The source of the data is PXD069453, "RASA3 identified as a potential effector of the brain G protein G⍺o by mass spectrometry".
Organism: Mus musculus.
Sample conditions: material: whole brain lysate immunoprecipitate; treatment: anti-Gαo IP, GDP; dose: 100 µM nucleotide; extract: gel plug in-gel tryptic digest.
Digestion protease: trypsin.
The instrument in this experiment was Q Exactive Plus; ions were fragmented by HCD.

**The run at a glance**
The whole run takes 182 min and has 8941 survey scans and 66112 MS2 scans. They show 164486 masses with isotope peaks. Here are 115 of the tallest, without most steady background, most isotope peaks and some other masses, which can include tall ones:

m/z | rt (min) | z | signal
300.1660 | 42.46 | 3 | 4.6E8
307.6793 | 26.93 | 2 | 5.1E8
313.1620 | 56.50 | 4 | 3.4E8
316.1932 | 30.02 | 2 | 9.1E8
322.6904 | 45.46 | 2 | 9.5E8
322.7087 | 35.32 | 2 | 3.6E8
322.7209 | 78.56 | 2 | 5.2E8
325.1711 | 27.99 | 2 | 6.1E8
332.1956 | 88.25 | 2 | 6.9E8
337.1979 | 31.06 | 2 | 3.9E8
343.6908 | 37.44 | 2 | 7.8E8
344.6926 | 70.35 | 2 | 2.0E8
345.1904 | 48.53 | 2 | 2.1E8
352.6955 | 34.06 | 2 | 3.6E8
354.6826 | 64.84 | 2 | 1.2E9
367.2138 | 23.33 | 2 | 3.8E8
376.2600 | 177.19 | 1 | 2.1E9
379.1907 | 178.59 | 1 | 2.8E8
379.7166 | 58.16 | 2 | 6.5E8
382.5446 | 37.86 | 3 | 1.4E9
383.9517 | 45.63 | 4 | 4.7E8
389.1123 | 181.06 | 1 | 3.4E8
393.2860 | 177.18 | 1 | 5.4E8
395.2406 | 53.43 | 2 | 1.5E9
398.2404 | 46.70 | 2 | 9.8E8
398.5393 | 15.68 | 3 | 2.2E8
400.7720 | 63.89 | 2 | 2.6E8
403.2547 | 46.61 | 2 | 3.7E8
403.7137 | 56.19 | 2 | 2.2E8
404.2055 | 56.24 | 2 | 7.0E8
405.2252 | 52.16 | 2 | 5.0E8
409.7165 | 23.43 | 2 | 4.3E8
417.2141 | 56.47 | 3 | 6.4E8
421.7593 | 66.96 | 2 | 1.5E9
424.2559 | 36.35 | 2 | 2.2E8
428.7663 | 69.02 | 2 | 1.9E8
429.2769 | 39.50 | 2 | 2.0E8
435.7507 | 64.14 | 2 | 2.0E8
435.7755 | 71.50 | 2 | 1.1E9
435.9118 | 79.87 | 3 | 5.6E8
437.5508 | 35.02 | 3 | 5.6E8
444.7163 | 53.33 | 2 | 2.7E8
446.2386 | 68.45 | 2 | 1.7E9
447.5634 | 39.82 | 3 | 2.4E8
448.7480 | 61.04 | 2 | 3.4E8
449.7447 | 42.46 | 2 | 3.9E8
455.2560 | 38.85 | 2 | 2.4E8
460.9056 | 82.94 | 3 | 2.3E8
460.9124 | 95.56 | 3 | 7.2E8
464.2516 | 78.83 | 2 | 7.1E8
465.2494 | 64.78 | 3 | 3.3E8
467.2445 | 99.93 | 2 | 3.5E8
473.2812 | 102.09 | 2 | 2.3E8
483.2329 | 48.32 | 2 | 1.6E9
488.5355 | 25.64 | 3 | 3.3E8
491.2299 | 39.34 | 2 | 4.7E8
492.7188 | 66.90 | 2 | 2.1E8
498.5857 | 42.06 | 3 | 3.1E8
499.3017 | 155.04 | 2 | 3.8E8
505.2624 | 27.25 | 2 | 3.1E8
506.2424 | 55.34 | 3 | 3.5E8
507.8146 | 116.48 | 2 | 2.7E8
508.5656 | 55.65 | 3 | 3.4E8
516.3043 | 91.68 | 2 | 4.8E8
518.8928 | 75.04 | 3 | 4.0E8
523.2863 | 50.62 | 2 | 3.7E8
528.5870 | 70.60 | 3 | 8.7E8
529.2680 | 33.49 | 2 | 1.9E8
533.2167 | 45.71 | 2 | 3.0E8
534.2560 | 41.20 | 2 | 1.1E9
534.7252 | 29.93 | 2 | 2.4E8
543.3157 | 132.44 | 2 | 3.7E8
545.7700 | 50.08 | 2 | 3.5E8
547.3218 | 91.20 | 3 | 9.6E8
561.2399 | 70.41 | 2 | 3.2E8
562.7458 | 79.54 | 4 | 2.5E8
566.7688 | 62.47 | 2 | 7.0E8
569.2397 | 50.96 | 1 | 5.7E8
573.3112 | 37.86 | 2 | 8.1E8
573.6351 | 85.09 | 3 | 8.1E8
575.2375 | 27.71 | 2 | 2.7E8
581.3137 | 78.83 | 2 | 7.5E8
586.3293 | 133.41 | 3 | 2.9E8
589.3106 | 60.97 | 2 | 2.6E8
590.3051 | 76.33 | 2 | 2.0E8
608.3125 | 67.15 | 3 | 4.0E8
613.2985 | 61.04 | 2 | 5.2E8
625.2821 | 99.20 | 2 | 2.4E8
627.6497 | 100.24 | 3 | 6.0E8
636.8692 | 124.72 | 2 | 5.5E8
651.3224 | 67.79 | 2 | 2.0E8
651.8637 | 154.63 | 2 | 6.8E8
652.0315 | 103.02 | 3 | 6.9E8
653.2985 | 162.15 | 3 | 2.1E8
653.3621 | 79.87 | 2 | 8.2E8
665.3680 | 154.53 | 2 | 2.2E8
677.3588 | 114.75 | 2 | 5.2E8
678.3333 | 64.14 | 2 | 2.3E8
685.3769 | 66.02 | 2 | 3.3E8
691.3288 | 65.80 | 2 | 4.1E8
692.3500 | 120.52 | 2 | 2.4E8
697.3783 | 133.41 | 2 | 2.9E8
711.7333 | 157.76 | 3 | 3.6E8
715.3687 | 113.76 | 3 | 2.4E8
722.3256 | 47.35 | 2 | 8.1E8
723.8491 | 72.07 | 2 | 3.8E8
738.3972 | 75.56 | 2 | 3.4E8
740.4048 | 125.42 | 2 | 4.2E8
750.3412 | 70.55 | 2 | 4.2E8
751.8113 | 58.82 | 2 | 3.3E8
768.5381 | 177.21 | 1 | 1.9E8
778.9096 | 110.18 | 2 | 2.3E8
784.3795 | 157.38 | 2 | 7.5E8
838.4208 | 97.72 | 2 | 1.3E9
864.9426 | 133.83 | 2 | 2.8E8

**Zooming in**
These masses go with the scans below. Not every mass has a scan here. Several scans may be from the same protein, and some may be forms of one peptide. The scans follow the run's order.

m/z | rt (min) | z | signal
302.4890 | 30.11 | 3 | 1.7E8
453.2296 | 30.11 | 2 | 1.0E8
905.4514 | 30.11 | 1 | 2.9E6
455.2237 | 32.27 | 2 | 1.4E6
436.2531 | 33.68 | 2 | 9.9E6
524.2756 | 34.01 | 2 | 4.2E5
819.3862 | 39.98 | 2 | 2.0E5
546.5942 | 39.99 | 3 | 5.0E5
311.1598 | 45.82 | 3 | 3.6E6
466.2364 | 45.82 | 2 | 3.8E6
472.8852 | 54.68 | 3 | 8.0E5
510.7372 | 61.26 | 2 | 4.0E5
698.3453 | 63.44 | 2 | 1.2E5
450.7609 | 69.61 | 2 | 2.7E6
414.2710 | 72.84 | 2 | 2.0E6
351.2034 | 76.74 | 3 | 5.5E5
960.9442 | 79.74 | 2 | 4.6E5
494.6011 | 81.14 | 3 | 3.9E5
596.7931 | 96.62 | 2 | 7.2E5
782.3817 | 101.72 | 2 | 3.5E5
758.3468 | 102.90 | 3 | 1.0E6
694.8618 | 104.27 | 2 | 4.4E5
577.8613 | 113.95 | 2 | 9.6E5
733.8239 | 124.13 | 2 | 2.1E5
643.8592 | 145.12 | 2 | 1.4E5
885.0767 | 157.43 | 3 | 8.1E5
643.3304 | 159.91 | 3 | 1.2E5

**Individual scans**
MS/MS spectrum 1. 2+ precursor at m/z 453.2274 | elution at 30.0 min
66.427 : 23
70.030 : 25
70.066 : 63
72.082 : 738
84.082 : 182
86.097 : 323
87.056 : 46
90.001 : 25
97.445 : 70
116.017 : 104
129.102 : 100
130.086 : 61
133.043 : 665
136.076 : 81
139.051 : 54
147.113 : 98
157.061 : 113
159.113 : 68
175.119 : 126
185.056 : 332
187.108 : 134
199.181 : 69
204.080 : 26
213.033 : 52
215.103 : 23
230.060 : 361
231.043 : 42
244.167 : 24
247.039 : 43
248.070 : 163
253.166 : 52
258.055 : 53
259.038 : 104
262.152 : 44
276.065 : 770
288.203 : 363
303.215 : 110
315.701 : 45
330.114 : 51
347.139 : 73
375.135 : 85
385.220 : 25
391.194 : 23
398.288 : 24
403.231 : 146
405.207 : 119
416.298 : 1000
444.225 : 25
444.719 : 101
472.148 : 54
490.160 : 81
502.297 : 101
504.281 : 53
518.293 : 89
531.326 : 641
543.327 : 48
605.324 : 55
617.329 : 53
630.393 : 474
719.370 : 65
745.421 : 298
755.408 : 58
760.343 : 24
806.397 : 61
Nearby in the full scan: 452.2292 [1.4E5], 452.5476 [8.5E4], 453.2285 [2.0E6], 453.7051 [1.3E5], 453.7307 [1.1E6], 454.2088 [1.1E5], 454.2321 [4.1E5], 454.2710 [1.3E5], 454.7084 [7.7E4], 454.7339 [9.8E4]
Candidates: {"C(+57.02)DVDIRK": "confident"}
Peak labels: 72.082 = imm V | 84.082 = imm K-NH3 | 86.097 = imm L/I | 129.102 = y1-H2O | 130.086 = y1-NH3 | 133.043 = a1 | 147.113 = y1 | 187.108 = internal-DV-CO | 215.103 = internal-DV | 248.070 = a2 | 258.055 = b2-H2O | 276.065 = b2 | 303.215 = y2 | 315.701 = y5++ | 347.139 = a3 | 375.135 = b3 | 385.220 = internal-DIR | 398.288 = y3-H2O | 416.298 = y3 | 444.225 = prec-H2O++ | 444.719 = prec-NH3++ | 472.148 = b4-H2O | 490.160 = b4 | 531.326 = y4 | 630.393 = y5 | 745.421 = y6

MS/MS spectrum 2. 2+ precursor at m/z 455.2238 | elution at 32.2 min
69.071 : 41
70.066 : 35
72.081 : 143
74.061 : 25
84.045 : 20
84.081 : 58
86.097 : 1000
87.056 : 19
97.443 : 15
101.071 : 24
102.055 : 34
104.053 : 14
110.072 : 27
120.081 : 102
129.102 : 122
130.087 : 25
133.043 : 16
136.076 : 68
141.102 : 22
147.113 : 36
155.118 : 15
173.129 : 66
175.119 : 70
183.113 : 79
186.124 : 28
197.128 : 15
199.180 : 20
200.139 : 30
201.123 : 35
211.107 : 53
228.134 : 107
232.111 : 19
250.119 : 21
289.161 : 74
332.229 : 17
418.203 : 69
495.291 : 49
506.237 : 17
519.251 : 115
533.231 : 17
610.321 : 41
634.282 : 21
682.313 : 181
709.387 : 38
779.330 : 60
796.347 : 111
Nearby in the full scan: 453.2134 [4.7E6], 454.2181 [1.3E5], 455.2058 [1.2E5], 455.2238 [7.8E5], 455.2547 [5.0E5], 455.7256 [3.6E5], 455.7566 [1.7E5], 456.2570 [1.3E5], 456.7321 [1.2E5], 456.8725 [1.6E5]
Candidates: {"INYTENR": "confident"}
Peak labels: 74.061 = imm T | 84.045 = imm E-H2O | 86.097 = imm L/I | 87.056 = imm N | 102.055 = imm E | 136.076 = imm Y | 175.119 = y1 | 200.139 = a2 | 211.107 = b2-NH3 | 228.134 = b2 | 289.161 = y2 | 418.203 = y3 | 519.251 = y4 | 682.313 = y5 | 779.330 = y6-NH3

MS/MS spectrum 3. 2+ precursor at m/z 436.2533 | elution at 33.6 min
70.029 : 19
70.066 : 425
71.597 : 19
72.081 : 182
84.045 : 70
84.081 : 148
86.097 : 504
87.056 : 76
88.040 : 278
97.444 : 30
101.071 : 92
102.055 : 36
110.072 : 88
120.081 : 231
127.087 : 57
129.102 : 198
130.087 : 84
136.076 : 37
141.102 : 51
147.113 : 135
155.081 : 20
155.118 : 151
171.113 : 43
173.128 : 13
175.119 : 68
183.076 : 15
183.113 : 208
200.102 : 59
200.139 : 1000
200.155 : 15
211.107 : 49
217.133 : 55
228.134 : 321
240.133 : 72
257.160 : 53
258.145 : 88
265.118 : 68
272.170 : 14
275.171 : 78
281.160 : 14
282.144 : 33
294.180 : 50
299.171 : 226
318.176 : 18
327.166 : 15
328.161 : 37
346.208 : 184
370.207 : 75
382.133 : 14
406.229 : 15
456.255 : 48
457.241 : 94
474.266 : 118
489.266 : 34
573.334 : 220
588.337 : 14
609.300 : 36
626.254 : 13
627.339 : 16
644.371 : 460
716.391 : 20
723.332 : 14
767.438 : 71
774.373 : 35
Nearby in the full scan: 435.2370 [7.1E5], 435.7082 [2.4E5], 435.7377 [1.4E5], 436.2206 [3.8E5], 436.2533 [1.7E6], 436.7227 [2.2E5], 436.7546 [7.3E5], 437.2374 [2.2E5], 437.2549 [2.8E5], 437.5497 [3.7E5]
Candidates: {"NLAVQAQK": "confident"}
Peak labels: 72.081 = imm V | 84.045 = imm Q-NH3 | 84.081 = imm K-NH3 | 86.097 = imm L/I | 87.056 = a1 | 101.071 = imm Q | 129.102 = y1-H2O | 130.087 = y1-NH3 | 147.113 = y1 | 171.113 = internal-AV | 200.102 = internal-QA | 200.139 = a2 | 211.107 = b2-NH3 | 228.134 = b2 | 257.160 = y2-H2O | 258.145 = y2-NH3 | 275.171 = y2 | 281.160 = b3-H2O | 282.144 = b3-NH3 | 299.171 = b3 | 328.161 = internal-QAQ | 346.208 = y3 | 370.207 = internal-AVQA | 456.255 = y4-H2O | 457.241 = y4-NH3 | 474.266 = y4 | 573.334 = y5 | 627.339 = y6-NH3 | 644.371 = y6

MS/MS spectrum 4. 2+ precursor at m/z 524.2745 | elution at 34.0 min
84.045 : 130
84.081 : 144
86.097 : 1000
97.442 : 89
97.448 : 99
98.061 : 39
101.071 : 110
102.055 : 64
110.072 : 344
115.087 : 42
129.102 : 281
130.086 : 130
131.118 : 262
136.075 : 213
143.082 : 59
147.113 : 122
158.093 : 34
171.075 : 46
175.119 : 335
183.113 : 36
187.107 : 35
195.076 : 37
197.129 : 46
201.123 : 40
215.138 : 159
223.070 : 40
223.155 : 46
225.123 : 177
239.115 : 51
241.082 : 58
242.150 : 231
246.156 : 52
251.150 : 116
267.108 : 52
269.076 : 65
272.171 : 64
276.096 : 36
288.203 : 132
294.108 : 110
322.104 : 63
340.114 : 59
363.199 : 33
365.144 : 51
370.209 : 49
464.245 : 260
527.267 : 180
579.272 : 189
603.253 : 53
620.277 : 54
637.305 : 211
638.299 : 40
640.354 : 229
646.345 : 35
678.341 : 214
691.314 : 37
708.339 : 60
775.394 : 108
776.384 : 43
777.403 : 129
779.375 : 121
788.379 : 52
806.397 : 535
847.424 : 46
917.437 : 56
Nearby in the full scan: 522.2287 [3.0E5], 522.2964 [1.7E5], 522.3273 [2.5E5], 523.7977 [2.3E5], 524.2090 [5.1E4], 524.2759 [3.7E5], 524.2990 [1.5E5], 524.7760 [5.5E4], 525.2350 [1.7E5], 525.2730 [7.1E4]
Candidates: no confident match

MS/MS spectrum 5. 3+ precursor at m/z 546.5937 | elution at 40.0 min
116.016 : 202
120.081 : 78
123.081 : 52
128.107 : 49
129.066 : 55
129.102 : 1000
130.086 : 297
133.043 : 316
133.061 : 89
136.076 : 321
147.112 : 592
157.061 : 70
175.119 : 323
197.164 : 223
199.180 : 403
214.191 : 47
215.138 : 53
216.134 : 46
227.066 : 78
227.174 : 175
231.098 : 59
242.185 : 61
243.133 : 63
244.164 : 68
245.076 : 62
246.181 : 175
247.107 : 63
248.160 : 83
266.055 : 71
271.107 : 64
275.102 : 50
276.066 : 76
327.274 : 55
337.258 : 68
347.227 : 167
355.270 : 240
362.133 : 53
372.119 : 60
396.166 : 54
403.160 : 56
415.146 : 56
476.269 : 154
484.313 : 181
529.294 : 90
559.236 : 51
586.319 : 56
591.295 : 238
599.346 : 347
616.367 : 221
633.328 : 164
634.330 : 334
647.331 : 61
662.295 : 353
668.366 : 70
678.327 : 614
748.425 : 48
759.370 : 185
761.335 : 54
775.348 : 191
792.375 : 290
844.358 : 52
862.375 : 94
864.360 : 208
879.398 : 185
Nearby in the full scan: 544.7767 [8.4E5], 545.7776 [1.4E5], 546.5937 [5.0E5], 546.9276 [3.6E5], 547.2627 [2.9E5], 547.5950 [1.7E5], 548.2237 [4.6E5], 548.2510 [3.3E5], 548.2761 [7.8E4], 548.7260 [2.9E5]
Candidates: {"KIIEDC(+57.02)SNSDETVK": "confident"}
Peak labels: 129.102 = y1-H2O | 130.086 = y1-NH3 | 133.043 = imm C(cam) | 147.112 = y1 | 199.180 = internal-II-CO | 214.191 = a2 | 215.138 = internal-IE-CO | 227.066 = internal-ED-H2O | 227.174 = internal-II | 231.098 = internal-ET | 242.185 = b2 | 243.133 = internal-IE | 245.076 = internal-ED | 246.181 = y2 | 276.066 = internal-DC(+57.02) | 327.274 = a3 | 337.258 = b3-H2O | 347.227 = y3 | 355.270 = b3 | 476.269 = y4 | 484.313 = b4 | 591.295 = y5 | 599.346 = b5 | 678.327 = y6 | 759.370 = b6 | 775.348 = y7-NH3 | 792.375 = y7 | 862.375 = y8-NH3 | 879.398 = y8

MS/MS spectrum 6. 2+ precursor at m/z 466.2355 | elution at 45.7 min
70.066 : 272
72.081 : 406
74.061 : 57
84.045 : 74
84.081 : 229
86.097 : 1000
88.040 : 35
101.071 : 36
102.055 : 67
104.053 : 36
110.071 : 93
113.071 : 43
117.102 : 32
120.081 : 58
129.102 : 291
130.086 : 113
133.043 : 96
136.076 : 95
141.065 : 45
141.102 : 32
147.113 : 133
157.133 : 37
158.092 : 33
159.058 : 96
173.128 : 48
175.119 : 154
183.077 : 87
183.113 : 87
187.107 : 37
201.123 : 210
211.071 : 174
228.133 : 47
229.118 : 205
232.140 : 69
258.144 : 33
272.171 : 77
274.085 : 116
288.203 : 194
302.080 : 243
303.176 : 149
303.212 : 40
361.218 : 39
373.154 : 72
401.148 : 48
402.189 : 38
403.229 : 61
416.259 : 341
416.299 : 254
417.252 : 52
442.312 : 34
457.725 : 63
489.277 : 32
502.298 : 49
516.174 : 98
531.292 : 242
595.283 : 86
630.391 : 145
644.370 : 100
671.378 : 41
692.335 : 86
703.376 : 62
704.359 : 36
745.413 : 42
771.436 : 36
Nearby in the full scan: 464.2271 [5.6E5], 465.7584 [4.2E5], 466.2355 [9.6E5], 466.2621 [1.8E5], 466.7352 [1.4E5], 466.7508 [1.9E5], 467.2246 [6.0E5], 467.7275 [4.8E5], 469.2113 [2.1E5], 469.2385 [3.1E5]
Against scan 1, the neutral mass is about 26.02 Da heavier. Recurring here: that scan's y1, y2, y3, y5 and y6. Shifted by that mass: scan 1's b2 to 302.080, b3 to 401.148, b4 to 516.174.
Candidates: {"(+26.02)-C(+57.02)DVDIRK": "probable"}
Peak labels: 72.081 = imm V | 84.081 = imm K-NH3 | 86.097 = imm L/I | 88.040 = imm D | 129.102 = y1-H2O | 130.086 = y1-NH3 | 133.043 = imm C(cam) | 147.113 = y1 | 159.058 = a1 | 274.085 = a2 | 302.080 = b2 | 303.212 = y2 | 373.154 = a3 | 401.148 = b3 | 416.299 = y3 | 457.725 = prec-NH3++ | 516.174 = b4 | 630.391 = y5 | 745.413 = y6

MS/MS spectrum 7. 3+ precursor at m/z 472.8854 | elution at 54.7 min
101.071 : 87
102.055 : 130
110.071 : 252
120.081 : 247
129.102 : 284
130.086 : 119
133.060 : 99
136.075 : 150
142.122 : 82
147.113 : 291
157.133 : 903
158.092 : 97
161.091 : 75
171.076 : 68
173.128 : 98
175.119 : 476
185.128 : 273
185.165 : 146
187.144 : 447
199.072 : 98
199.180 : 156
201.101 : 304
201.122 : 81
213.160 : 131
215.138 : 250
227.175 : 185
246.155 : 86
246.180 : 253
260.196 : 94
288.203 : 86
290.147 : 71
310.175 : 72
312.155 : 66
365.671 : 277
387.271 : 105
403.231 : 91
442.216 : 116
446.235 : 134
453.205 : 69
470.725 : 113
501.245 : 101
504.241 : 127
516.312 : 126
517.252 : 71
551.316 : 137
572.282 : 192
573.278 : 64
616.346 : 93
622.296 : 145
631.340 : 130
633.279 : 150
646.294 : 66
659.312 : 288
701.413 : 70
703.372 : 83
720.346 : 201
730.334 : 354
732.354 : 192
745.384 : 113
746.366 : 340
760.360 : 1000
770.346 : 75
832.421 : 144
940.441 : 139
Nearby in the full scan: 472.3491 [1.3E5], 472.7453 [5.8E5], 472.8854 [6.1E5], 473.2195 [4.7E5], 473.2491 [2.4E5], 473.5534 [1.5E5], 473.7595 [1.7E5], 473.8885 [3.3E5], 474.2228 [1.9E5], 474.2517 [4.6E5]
Candidates: {"M(+15.99)DTIGHDDEVIR": "confident"}
Peak labels: 102.055 = imm E | 110.071 = imm H | 158.092 = y1-NH3 | 175.119 = y1 | 199.072 = b2-CH4SO | 288.203 = y2 | 387.271 = y3 | 442.216 = y7++ | 470.725 = y8++ | 516.312 = y4 | 631.340 = y5 | 746.366 = y6 | 940.441 = y8

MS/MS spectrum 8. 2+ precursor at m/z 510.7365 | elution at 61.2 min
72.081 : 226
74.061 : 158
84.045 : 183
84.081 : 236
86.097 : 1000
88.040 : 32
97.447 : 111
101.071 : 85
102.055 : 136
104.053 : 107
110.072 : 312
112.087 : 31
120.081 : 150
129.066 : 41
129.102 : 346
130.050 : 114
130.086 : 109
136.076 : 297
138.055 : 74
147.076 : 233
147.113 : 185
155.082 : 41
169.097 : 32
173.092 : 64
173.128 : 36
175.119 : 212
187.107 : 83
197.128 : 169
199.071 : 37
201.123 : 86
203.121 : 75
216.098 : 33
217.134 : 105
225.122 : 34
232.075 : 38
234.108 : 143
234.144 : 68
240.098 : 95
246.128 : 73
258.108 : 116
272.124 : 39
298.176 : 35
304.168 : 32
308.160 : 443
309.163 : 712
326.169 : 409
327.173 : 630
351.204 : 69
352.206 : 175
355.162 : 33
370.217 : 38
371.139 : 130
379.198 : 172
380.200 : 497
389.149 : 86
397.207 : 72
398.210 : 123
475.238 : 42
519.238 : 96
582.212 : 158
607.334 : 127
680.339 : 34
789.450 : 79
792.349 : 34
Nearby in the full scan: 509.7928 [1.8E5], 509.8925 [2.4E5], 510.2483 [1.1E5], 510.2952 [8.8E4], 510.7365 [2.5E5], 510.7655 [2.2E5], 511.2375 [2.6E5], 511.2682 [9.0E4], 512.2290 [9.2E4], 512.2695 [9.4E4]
Candidates: {"EQMLPSTSQ": "confident"}
Peak labels: 74.061 = imm T | 84.045 = imm E-H2O | 86.097 = imm L/I | 101.071 = imm Q | 102.055 = a1 | 104.053 = imm M | 129.066 = y1-H2O | 130.050 = y1-NH3 | 147.076 = y1 | 216.098 = y2-H2O | 234.108 = y2 | 240.098 = b2-H2O | 258.108 = b2 | 298.176 = internal-LPS | 371.139 = b3-H2O | 389.149 = b3 | 519.238 = y5

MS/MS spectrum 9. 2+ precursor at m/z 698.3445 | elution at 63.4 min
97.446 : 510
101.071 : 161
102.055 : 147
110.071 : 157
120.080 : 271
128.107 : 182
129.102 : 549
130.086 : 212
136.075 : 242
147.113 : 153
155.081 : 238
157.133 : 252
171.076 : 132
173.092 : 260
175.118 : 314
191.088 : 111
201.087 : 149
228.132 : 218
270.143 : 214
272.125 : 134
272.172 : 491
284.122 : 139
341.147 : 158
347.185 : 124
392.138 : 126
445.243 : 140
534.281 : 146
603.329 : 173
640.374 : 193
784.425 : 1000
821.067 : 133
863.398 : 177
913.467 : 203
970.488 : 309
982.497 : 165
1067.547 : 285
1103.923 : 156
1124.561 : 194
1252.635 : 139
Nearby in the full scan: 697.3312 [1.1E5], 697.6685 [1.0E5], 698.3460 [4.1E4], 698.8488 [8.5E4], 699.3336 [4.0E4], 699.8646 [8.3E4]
Candidates: {"GDVGPGESGGPLTPR": "confident"}
Peak labels: 102.055 = imm E | 175.118 = y1 | 272.125 = b3 | 272.172 = y2 | 284.122 = internal-PGE | 341.147 = internal-GPGE | 534.281 = y11++ | 640.374 = y6 | 784.425 = y8 | 913.467 = y9 | 970.488 = y10 | 1067.547 = y11 | 1124.561 = y12

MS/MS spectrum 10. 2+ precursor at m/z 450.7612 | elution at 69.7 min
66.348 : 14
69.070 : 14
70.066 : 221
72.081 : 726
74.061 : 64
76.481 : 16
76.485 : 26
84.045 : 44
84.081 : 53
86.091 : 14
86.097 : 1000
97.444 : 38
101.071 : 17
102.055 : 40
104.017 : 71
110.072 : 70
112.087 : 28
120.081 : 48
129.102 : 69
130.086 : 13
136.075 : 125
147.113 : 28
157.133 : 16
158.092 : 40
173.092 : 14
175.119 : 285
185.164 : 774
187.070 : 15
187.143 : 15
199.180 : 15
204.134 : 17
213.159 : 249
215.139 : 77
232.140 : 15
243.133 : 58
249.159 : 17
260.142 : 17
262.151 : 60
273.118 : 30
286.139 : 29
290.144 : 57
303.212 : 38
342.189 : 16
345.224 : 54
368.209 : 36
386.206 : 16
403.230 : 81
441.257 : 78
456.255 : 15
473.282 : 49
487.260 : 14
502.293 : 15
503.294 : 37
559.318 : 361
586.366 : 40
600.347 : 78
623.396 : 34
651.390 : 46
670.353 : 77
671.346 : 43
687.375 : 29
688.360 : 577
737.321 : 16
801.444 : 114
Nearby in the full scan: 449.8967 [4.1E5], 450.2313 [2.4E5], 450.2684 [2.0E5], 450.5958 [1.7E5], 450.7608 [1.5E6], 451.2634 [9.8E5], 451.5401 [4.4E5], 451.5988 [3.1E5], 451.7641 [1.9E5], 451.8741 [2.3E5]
Candidates: {"VLEGVIDR": "confident"}
Peak labels: 72.081 = imm V | 84.045 = imm E-H2O | 86.097 = imm L/I | 102.055 = imm E | 112.087 = imm R-NH3 | 158.092 = y1-NH3 | 175.119 = y1 | 185.164 = a2 | 187.070 = internal-EG | 213.159 = b2 | 215.139 = internal-LE-CO | 243.133 = internal-LE | 273.118 = y2-NH3 | 286.139 = internal-EGV | 290.144 = y2 | 386.206 = y3-NH3 | 403.230 = y3 | 502.293 = y4 | 559.318 = y5 | 670.353 = y6-H2O | 688.360 = y6 | 801.444 = y7

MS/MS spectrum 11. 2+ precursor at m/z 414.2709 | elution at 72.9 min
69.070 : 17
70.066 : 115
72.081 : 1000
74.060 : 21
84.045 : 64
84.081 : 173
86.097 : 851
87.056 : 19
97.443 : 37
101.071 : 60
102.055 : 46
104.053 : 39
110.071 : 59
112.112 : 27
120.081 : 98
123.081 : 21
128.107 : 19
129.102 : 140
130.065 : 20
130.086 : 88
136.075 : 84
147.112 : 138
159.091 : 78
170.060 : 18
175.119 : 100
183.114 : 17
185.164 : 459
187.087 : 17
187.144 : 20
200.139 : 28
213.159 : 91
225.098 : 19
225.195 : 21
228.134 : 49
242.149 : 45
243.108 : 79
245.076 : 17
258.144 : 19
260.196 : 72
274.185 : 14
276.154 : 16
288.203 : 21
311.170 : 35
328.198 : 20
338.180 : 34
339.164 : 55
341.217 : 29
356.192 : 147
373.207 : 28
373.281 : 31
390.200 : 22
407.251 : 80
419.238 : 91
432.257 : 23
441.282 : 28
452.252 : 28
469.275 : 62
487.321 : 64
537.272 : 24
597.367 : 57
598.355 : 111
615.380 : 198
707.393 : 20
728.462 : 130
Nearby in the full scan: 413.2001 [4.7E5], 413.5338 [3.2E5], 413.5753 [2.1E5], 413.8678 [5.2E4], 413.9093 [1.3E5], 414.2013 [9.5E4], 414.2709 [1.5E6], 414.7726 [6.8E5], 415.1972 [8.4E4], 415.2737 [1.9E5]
Candidates: {"VLQNIIK": "confident"}
Peak labels: 72.081 = imm V | 84.045 = imm Q-NH3 | 84.081 = imm K-NH3 | 86.097 = imm L/I | 87.056 = imm N | 101.071 = imm Q | 129.102 = y1-H2O | 130.086 = y1-NH3 | 147.112 = y1 | 185.164 = a2 | 200.139 = internal-NI-CO | 213.159 = b2 | 228.134 = internal-NI | 242.149 = internal-LQ | 243.108 = internal-QN | 260.196 = y2 | 341.217 = b3 | 356.192 = internal-LQN | 373.281 = y3 | 469.275 = internal-LQNI | 487.321 = y4 | 598.355 = y5-NH3 | 615.380 = y5 | 728.462 = y6

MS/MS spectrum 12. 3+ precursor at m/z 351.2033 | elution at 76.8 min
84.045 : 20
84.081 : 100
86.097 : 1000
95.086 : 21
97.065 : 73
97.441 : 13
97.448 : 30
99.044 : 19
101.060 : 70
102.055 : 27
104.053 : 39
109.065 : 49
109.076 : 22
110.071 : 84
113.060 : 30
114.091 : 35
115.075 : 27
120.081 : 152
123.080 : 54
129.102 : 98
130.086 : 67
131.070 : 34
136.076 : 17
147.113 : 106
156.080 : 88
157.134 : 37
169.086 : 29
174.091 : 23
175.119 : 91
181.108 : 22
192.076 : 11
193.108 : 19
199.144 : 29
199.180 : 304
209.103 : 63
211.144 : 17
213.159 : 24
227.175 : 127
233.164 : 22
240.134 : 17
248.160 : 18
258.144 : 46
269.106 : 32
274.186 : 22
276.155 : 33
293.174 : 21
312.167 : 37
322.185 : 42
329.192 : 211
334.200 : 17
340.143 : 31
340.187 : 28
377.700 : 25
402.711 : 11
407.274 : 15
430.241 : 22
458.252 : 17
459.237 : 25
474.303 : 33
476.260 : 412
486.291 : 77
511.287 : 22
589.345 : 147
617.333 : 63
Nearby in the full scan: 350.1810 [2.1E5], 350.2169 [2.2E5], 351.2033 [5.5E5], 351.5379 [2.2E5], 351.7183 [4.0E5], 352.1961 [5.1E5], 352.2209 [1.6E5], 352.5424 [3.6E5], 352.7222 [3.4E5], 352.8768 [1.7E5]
Candidates: {"LLAHMPLEK": "confident"}
Peak labels: 84.045 = imm E-H2O | 84.081 = imm K-NH3 | 86.097 = imm L/I | 102.055 = imm E | 104.053 = imm M | 110.071 = imm H | 129.102 = y1-H2O | 130.086 = y1-NH3 | 147.113 = y1 | 181.108 = internal-AH-CO | 199.180 = a2 | 209.103 = internal-AH | 211.144 = internal-PL | 227.175 = b2 | 258.144 = y2-H2O | 269.106 = internal-HM | 276.155 = y2 | 322.185 = internal-LAH | 340.143 = internal-AHM | 340.187 = internal-PLE | 377.700 = y6++ | 486.291 = y4 | 617.333 = y5

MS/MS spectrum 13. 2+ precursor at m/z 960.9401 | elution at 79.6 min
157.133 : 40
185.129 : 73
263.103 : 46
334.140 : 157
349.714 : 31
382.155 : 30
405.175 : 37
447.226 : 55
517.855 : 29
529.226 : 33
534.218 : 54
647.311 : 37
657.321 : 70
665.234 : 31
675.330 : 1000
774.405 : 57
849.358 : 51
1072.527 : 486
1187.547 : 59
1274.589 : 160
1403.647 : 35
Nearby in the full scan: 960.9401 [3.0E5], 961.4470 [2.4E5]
Candidates: {"IAFDAESDPSNVPGSGTEK": "probable"}
Peak labels: 157.133 = a2 | 185.129 = b2 | 263.103 = internal-FD | 334.140 = internal-AFD | 405.175 = internal-AFDA | 447.226 = b4 | 529.226 = internal-PGSGTE | 647.311 = b6 | 657.321 = y7-H2O | 675.330 = y7 | 774.405 = y8 | 849.358 = b8 | 1072.527 = y11 | 1187.547 = y12 | 1274.589 = y13 | 1403.647 = y14

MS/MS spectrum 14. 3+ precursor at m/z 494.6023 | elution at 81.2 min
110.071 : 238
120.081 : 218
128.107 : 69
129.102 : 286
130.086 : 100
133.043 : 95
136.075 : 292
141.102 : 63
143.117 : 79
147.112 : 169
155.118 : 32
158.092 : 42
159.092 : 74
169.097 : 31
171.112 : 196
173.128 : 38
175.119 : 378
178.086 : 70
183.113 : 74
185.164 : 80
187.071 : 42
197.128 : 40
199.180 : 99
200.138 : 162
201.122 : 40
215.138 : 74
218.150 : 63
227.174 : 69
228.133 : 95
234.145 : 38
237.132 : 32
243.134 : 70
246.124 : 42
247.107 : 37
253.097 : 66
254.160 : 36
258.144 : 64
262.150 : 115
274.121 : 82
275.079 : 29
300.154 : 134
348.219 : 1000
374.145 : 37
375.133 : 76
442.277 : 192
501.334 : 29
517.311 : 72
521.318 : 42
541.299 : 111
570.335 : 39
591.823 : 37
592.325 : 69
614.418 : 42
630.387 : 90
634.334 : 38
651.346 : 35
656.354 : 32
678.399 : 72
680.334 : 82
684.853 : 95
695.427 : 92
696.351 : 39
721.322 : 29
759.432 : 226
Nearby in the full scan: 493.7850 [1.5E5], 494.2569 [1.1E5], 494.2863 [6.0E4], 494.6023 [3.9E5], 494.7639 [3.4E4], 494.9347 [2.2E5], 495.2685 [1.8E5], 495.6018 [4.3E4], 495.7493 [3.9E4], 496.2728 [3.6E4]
Candidates: {"LGELC(+57.02)VDPRPAVR": "confident"}
Peak labels: 133.043 = imm C(cam) | 143.117 = a2 | 158.092 = y1-NH3 | 171.112 = b2 | 175.119 = y1 | 300.154 = b3 | 348.219 = y6++ | 375.133 = internal-C(+57.02)VD | 442.277 = y4 | 521.318 = internal-PRPAV | 591.823 = y10++ | 656.354 = y11++ | 678.399 = y6-NH3 | 684.853 = y12++ | 695.427 = y6

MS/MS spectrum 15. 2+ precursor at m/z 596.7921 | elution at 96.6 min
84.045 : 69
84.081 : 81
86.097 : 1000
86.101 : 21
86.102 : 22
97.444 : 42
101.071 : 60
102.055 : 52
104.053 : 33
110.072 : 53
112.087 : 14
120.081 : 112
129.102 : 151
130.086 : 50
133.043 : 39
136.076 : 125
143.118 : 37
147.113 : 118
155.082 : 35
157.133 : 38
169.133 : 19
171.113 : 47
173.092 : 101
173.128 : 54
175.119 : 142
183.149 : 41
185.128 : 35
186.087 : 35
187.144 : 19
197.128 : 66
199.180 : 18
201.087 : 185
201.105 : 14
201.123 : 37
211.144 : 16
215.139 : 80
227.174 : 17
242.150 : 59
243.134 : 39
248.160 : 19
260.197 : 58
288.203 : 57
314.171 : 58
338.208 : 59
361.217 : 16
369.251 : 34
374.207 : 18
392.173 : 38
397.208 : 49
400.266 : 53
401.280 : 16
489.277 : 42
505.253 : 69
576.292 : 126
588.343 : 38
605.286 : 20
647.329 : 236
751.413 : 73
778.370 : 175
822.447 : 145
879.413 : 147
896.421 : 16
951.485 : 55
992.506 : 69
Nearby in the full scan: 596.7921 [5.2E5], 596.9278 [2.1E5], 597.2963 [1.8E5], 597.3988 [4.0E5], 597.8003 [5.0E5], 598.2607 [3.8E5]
Candidates: {"AELTMAALC(+57.02)GR": "confident"}
Peak labels: 84.045 = imm E-H2O | 86.097 = imm L/I | 102.055 = imm E | 104.053 = imm M | 112.087 = imm R-NH3 | 133.043 = imm C(cam) | 157.133 = internal-AL-CO | 173.092 = a2 | 175.119 = y1 | 185.128 = internal-AL | 187.144 = internal-LT-CO | 197.128 = internal-LT-H2O | 201.087 = b2 | 215.139 = internal-LT | 243.134 = internal-EL | 314.171 = b3 | 392.173 = y3 | 397.208 = b4-H2O | 505.253 = y4 | 576.292 = y5 | 647.329 = y6 | 778.370 = y7 | 879.413 = y8 | 992.506 = y9

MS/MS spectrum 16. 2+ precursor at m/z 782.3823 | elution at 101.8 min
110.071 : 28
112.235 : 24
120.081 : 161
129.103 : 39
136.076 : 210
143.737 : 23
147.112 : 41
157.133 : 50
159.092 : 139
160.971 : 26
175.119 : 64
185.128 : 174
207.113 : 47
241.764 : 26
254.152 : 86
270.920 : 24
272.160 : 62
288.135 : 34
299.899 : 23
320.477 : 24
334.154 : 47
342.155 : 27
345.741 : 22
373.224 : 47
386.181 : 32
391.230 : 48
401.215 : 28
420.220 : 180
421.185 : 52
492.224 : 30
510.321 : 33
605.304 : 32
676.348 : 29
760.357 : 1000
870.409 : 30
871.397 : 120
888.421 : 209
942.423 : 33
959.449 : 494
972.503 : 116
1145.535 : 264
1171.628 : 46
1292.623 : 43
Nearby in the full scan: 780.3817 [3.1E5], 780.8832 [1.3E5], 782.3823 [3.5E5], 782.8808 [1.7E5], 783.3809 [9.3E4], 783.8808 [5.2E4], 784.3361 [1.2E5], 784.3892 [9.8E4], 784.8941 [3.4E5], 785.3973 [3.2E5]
Candidates: {"LASFWAQPQDASSR": "confident"}
Peak labels: 120.081 = imm F | 157.133 = a2 | 159.092 = imm W | 175.119 = y1 | 185.128 = b2 | 254.152 = b3-H2O | 272.160 = b3 | 334.154 = internal-FW | 386.181 = internal-WAQ | 401.215 = b4-H2O | 420.220 = y4 | 421.185 = internal-SFW | 492.224 = internal-ASFW | 605.304 = b5 | 676.348 = b6 | 760.357 = y7 | 870.409 = y8-H2O | 871.397 = y8-NH3 | 888.421 = y8 | 942.423 = y9-NH3 | 959.449 = y9 | 1145.535 = y10

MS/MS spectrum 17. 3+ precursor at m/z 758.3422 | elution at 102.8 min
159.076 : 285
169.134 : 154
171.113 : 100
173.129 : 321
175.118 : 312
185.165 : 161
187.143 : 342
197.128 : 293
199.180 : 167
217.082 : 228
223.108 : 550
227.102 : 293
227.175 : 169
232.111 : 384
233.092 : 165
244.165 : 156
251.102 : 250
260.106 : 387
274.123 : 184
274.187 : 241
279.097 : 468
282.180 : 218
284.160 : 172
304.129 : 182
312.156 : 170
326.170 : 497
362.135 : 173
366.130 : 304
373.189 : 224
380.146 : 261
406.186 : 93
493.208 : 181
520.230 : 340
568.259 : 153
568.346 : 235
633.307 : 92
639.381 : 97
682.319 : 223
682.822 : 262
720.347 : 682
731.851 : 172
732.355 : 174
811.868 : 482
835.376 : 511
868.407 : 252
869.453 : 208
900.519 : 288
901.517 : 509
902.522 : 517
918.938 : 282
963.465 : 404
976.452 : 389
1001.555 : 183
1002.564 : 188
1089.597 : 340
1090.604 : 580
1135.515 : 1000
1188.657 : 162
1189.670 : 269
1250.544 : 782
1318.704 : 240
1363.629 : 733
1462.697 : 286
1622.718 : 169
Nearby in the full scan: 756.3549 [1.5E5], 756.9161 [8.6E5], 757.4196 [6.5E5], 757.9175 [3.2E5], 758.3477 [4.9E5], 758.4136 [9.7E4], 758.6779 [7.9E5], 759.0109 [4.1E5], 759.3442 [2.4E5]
Candidates: {"ASYDTLC(+57.02)VLDGDKDSINC(+57.02)AR": "confident"}
Peak labels: 159.076 = b2 | 175.118 = y1 | 217.082 = internal-DT | 223.108 = internal-SY-CO | 232.111 = internal-C(+57.02)V-CO | 233.092 = internal-SY-H2O | 251.102 = internal-SY | 260.106 = internal-C(+57.02)V | 274.123 = internal-LC(+57.02) | 279.097 = internal-YD | 304.129 = b3-H2O | 362.135 = internal-YDT-H2O | 366.130 = internal-SYD | 373.189 = internal-LC(+57.02)V | 380.146 = internal-YDT | 406.186 = y3 | 520.230 = y4 | 568.259 = y10++ | 633.307 = y5 | 682.319 = y12++ | 682.822 = y12++ M+1 | 720.347 = y6 | 731.851 = y13++ | 732.355 = y13++ M+1 | 811.868 = y14++ | 835.376 = y7 | 868.407 = y15++ | 918.938 = y16++ | 963.465 = y8 | 976.452 = y17++ | 1135.515 = y10 | 1250.544 = y11 | 1363.629 = y12 | 1462.697 = y13 | 1622.718 = y14

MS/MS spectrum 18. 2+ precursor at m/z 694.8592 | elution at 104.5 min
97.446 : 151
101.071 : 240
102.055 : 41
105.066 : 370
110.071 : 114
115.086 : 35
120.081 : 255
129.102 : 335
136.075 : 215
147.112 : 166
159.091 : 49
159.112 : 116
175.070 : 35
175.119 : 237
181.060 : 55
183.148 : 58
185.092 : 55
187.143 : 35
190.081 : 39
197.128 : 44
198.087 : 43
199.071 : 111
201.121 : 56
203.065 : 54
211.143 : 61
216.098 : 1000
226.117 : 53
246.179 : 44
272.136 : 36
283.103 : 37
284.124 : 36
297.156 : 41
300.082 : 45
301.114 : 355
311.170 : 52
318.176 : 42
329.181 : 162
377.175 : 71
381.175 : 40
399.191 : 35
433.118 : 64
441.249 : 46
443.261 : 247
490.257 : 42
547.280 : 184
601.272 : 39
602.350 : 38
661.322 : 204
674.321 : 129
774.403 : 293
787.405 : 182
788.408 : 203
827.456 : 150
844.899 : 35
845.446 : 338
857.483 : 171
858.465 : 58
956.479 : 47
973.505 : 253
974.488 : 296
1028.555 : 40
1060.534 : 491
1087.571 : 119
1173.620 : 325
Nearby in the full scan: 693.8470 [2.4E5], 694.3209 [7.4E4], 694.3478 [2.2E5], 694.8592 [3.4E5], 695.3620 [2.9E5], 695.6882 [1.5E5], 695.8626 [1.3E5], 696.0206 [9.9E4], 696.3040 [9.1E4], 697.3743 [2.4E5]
Candidates: {"SQLSQALNGLSDR": "confident"}
Peak labels: 101.071 = imm Q | 175.070 = internal-SD-CO | 175.119 = y1 | 198.087 = b2-H2O | 199.071 = b2-NH3 | 201.121 = internal-LS | 203.065 = internal-SD | 216.098 = b2 | 272.136 = y2-H2O | 311.170 = b3-H2O | 329.181 = b3 | 377.175 = y3 | 399.191 = b4-NH3 | 490.257 = y4 | 547.280 = y5 | 661.322 = y6 | 774.403 = y7 | 845.446 = y8 | 956.479 = y9-NH3 | 973.505 = y9 | 1060.534 = y10 | 1173.620 = y11

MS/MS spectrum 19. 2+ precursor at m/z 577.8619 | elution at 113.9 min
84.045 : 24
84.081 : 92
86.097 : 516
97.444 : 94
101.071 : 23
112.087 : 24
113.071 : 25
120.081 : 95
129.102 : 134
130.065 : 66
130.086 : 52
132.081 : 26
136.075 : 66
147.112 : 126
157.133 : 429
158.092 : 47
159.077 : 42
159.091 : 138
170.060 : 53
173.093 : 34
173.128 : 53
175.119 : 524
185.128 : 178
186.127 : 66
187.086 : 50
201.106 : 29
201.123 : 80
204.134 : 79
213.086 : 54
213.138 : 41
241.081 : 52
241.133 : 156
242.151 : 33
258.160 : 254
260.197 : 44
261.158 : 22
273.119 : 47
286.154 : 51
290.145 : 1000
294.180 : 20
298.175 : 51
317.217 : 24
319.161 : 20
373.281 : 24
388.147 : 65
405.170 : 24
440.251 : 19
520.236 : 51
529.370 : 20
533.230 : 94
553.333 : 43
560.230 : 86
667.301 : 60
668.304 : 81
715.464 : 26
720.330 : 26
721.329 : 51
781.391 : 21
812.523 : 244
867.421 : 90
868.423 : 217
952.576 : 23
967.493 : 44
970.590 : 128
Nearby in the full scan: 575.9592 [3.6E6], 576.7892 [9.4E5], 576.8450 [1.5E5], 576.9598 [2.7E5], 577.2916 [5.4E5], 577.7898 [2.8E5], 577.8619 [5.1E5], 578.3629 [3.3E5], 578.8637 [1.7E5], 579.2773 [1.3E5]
Candidates: {"AIGTPSVGVLLK": "confident"}
Peak labels: 84.081 = imm K-NH3 | 86.097 = imm L/I | 129.102 = y1-H2O | 130.086 = y1-NH3 | 147.112 = y1 | 157.133 = a2 | 185.128 = b2 | 242.151 = b3 | 260.197 = y2 | 373.281 = y3 | 440.251 = b5 | 529.370 = y5 | 553.333 = internal-PSVGVL | 715.464 = y7 | 812.523 = y8 | 952.576 = y10-H2O | 970.590 = y10

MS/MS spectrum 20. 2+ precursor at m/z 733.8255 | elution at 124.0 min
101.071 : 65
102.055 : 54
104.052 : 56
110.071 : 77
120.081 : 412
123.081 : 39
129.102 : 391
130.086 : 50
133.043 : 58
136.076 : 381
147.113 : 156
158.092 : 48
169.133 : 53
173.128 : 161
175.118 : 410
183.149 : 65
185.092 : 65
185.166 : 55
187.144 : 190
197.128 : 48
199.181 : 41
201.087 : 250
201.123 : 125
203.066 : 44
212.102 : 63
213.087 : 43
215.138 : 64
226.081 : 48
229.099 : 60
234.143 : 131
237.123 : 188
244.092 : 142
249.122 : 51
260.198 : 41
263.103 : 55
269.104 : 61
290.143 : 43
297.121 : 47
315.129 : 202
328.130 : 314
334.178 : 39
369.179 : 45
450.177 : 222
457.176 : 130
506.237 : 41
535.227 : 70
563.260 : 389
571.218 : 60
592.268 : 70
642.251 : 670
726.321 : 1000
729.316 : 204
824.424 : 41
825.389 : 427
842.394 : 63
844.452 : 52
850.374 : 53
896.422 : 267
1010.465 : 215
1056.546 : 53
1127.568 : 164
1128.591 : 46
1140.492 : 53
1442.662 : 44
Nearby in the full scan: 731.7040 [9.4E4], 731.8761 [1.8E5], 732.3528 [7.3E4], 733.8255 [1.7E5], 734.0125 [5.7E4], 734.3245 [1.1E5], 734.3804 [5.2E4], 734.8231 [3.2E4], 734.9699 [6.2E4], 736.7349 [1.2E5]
Candidates: {"C(+39.99)LAENAVYLC(+57.02)DR": "likely"}
Peak labels: 102.055 = imm E | 133.043 = imm C(cam) | 136.076 = imm Y | 158.092 = y1-NH3 | 175.118 = y1 | 201.087 = internal-AE | 226.081 = internal-EN-H2O | 229.099 = a2 | 244.092 = internal-EN | 290.143 = y2 | 297.121 = internal-AEN-H2O | 315.129 = internal-AEN | 328.130 = b3 | 450.177 = y3 | 457.176 = b4 | 563.260 = y4 | 571.218 = b5 | 642.251 = b6 | 726.321 = y5 | 825.389 = y6 | 896.422 = y7 | 1010.465 = y8

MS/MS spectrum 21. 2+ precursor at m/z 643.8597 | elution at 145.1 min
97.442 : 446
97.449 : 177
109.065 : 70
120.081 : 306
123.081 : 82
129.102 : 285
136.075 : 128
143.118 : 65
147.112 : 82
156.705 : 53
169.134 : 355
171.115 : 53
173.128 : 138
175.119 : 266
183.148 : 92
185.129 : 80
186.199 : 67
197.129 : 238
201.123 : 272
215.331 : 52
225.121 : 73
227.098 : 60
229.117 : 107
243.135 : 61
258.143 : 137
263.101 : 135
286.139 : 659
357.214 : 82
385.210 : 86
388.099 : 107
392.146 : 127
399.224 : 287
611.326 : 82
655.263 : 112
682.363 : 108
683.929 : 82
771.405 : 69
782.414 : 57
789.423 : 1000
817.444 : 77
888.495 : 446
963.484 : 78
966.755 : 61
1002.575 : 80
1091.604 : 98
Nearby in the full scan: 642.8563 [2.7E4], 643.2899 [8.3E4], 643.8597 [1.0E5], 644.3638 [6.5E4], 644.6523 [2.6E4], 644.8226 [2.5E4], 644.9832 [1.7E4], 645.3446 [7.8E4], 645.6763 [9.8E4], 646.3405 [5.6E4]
Candidates: {"DGLIVPIFQER": "likely"}
Peak labels: 120.081 = imm F | 169.134 = internal-VP-CO | 175.119 = y1 | 197.129 = internal-VP | 258.143 = a3 | 286.139 = b3 | 399.224 = b4 | 789.423 = y6 | 888.495 = y7

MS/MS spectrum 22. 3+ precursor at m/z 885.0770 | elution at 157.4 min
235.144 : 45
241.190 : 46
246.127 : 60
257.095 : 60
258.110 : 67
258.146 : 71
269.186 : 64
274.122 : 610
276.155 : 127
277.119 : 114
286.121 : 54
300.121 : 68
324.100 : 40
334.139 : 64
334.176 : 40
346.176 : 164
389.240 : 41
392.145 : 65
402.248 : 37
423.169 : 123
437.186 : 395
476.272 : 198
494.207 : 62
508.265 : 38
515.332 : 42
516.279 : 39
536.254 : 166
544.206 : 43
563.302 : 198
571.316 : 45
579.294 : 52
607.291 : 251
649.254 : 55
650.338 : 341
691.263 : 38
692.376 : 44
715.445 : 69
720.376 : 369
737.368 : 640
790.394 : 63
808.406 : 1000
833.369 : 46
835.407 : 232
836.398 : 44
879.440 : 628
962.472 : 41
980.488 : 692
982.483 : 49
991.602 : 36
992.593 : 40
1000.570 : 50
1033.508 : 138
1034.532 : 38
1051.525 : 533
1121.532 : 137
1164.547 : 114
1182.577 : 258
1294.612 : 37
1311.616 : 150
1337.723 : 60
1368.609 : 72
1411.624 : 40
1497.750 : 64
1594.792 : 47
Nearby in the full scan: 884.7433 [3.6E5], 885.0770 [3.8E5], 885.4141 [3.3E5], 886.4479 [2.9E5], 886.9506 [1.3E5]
Candidates: {"LC(+57.02)YVALDFEQEM(+15.99)ATAASSSSLEKS": "likely", "LC(+57.02)YVALDFEQEM(+15.99)ATASASSSLEKS": "unlikely"}
Two adjacent residues could be the other way round.
Peak labels for the leading candidate: 246.127 = a2 | 274.122 = b2 | 334.176 = internal-YVA | 392.145 = internal-DFE | 423.169 = internal-C(+57.02)YV | 437.186 = b3 | 476.272 = y4 | 494.207 = internal-C(+57.02)YVA | 536.254 = b4 | 563.302 = y5 | 579.294 = a5 | 607.291 = b5 | 650.338 = y6 | 692.376 = a6 | 720.376 = b6 | 737.368 = y7 | 835.407 = b7 | 982.483 = b8 | 1121.532 = y12-NH3 | 1368.609 = b11

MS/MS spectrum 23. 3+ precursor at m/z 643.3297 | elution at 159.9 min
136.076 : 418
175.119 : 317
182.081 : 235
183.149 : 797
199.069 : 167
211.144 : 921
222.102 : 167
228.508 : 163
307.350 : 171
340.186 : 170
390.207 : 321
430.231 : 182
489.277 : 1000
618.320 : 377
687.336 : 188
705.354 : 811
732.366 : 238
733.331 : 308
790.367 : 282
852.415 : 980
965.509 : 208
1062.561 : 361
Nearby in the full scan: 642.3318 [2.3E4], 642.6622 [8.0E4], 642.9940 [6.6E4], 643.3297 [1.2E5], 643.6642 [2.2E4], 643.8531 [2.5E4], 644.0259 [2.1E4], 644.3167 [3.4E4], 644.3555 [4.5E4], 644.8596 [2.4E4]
Candidates: {"M(+15.99)YPELTLPLFSEVSQR at M+2": "probable", "MYP(+15.99)ELTLPLFSEVSQR at M+2": "unlikely"}
Positional isomers that this scan does not fully resolve.
Peak labels for the leading candidate: 136.076 = imm Y | 175.119 = y1 | 183.149 = internal-LP-CO | 211.144 = internal-LP | 340.186 = internal-PEL | 390.207 = y3 | 489.277 = y4 | 618.320 = y5 | 687.336 = y6-H2O | 705.354 = y6 | 733.331 = b6-H2O | 852.415 = y7 | 965.509 = y8 | 1062.561 = y9

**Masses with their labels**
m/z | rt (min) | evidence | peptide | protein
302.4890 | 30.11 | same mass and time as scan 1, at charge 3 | C(+57.02)DVDIRK | Actb (or a close relative)
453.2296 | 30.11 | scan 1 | C(+57.02)DVDIRK | Actb (or a close relative)
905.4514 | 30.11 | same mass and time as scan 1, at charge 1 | C(+57.02)DVDIRK | Actb (or a close relative)
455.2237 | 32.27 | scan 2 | INYTENR | Gpi
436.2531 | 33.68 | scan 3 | NLAVQAQK | Tnfaip8
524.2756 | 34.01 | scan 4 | unlabelled | -
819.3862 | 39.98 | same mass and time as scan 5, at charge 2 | KIIEDC(+57.02)SNSDETVK | Usp9x
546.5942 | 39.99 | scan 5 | KIIEDC(+57.02)SNSDETVK | Usp9x
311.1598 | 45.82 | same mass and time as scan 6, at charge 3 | (+26.02)-C(+57.02)DVDIRK | Actb (or a close relative)
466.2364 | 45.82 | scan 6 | (+26.02)-C(+57.02)DVDIRK | Actb (or a close relative)
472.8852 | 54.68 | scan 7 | M(+15.99)DTIGHDDEVIR | Usp9x
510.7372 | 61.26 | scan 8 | EQMLPSTSQ | Agk
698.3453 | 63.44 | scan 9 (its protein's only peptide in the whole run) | GDVGPGESGGPLTPR | Erf (rests on one peptide)
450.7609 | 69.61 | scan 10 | VLEGVIDR | Trim9
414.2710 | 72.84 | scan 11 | VLQNIIK | Mon2 (or a close relative)
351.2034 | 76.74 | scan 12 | LLAHMPLEK | Fry
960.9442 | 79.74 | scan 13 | IAFDAESDPSNVPGSGTEK | Elmo2
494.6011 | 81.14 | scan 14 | LGELC(+57.02)VDPRPAVR | Mon2
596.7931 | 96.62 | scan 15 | AELTMAALC(+57.02)GR | Mon2
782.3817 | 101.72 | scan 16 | LASFWAQPQDASSR | Agk
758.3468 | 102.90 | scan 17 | ASYDTLC(+57.02)VLDGDKDSINC(+57.02)AR | Usp9x
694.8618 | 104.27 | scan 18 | SQLSQALNGLSDR | Trim9
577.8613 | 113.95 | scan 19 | AIGTPSVGVLLK | Fry
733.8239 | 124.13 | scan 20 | C(+39.99)LAENAVYLC(+57.02)DR (uncertain) | Usp9x, if the peptide is right
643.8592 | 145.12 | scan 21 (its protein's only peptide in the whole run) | DGLIVPIFQER (uncertain) | Fuca1, if the peptide is right (rests on one peptide)
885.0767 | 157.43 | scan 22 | LC(+57.02)YVALDFEQEM(+15.99)ATAASSSSLEKS (uncertain) | Actb (or a close relative), if the peptide is right
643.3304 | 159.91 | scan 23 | M(+15.99)YPELTLPLFSEVSQR at M+2 (site uncertain) | Fry

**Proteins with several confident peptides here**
- Scans 5, 7 and 17: 3 peptides of Ubiquitin carboxyl-terminal hydrolase 9X (Usp9x, P70398). These scans cover residues 825-844, 1956-1967 and 2288-2301 of its 2559 residues. Scan 20 may belong here too.
- Scans 8 and 16: 2 peptides of Acylglycerol kinase, mitochondrial (Agk, Q9ESW4). These scans cover residues 282-295 and 413-421 of its 421 residues.
- Scans 10 and 18: 2 peptides of E3 ubiquitin-protein ligase TRIM9 (Trim9, Q8C7M3). These scans cover residues 150-157 and 275-287 of its 817 residues.
- Scans 11, 14 and 15: 3 peptides of Protein MON2 homolog (Mon2, Q80TL7). These scans cover residues 581-591, 1027-1039 and 1433-1439 of its 1715 residues. 1 of the peptides could also come from a close relative.
- Scans 12, 19 and 23: 3 peptides of Protein furry homolog (Fry, E9Q8I9). These scans cover residues 958-969, 1329-1344 and 2078-2086 of its 3020 residues.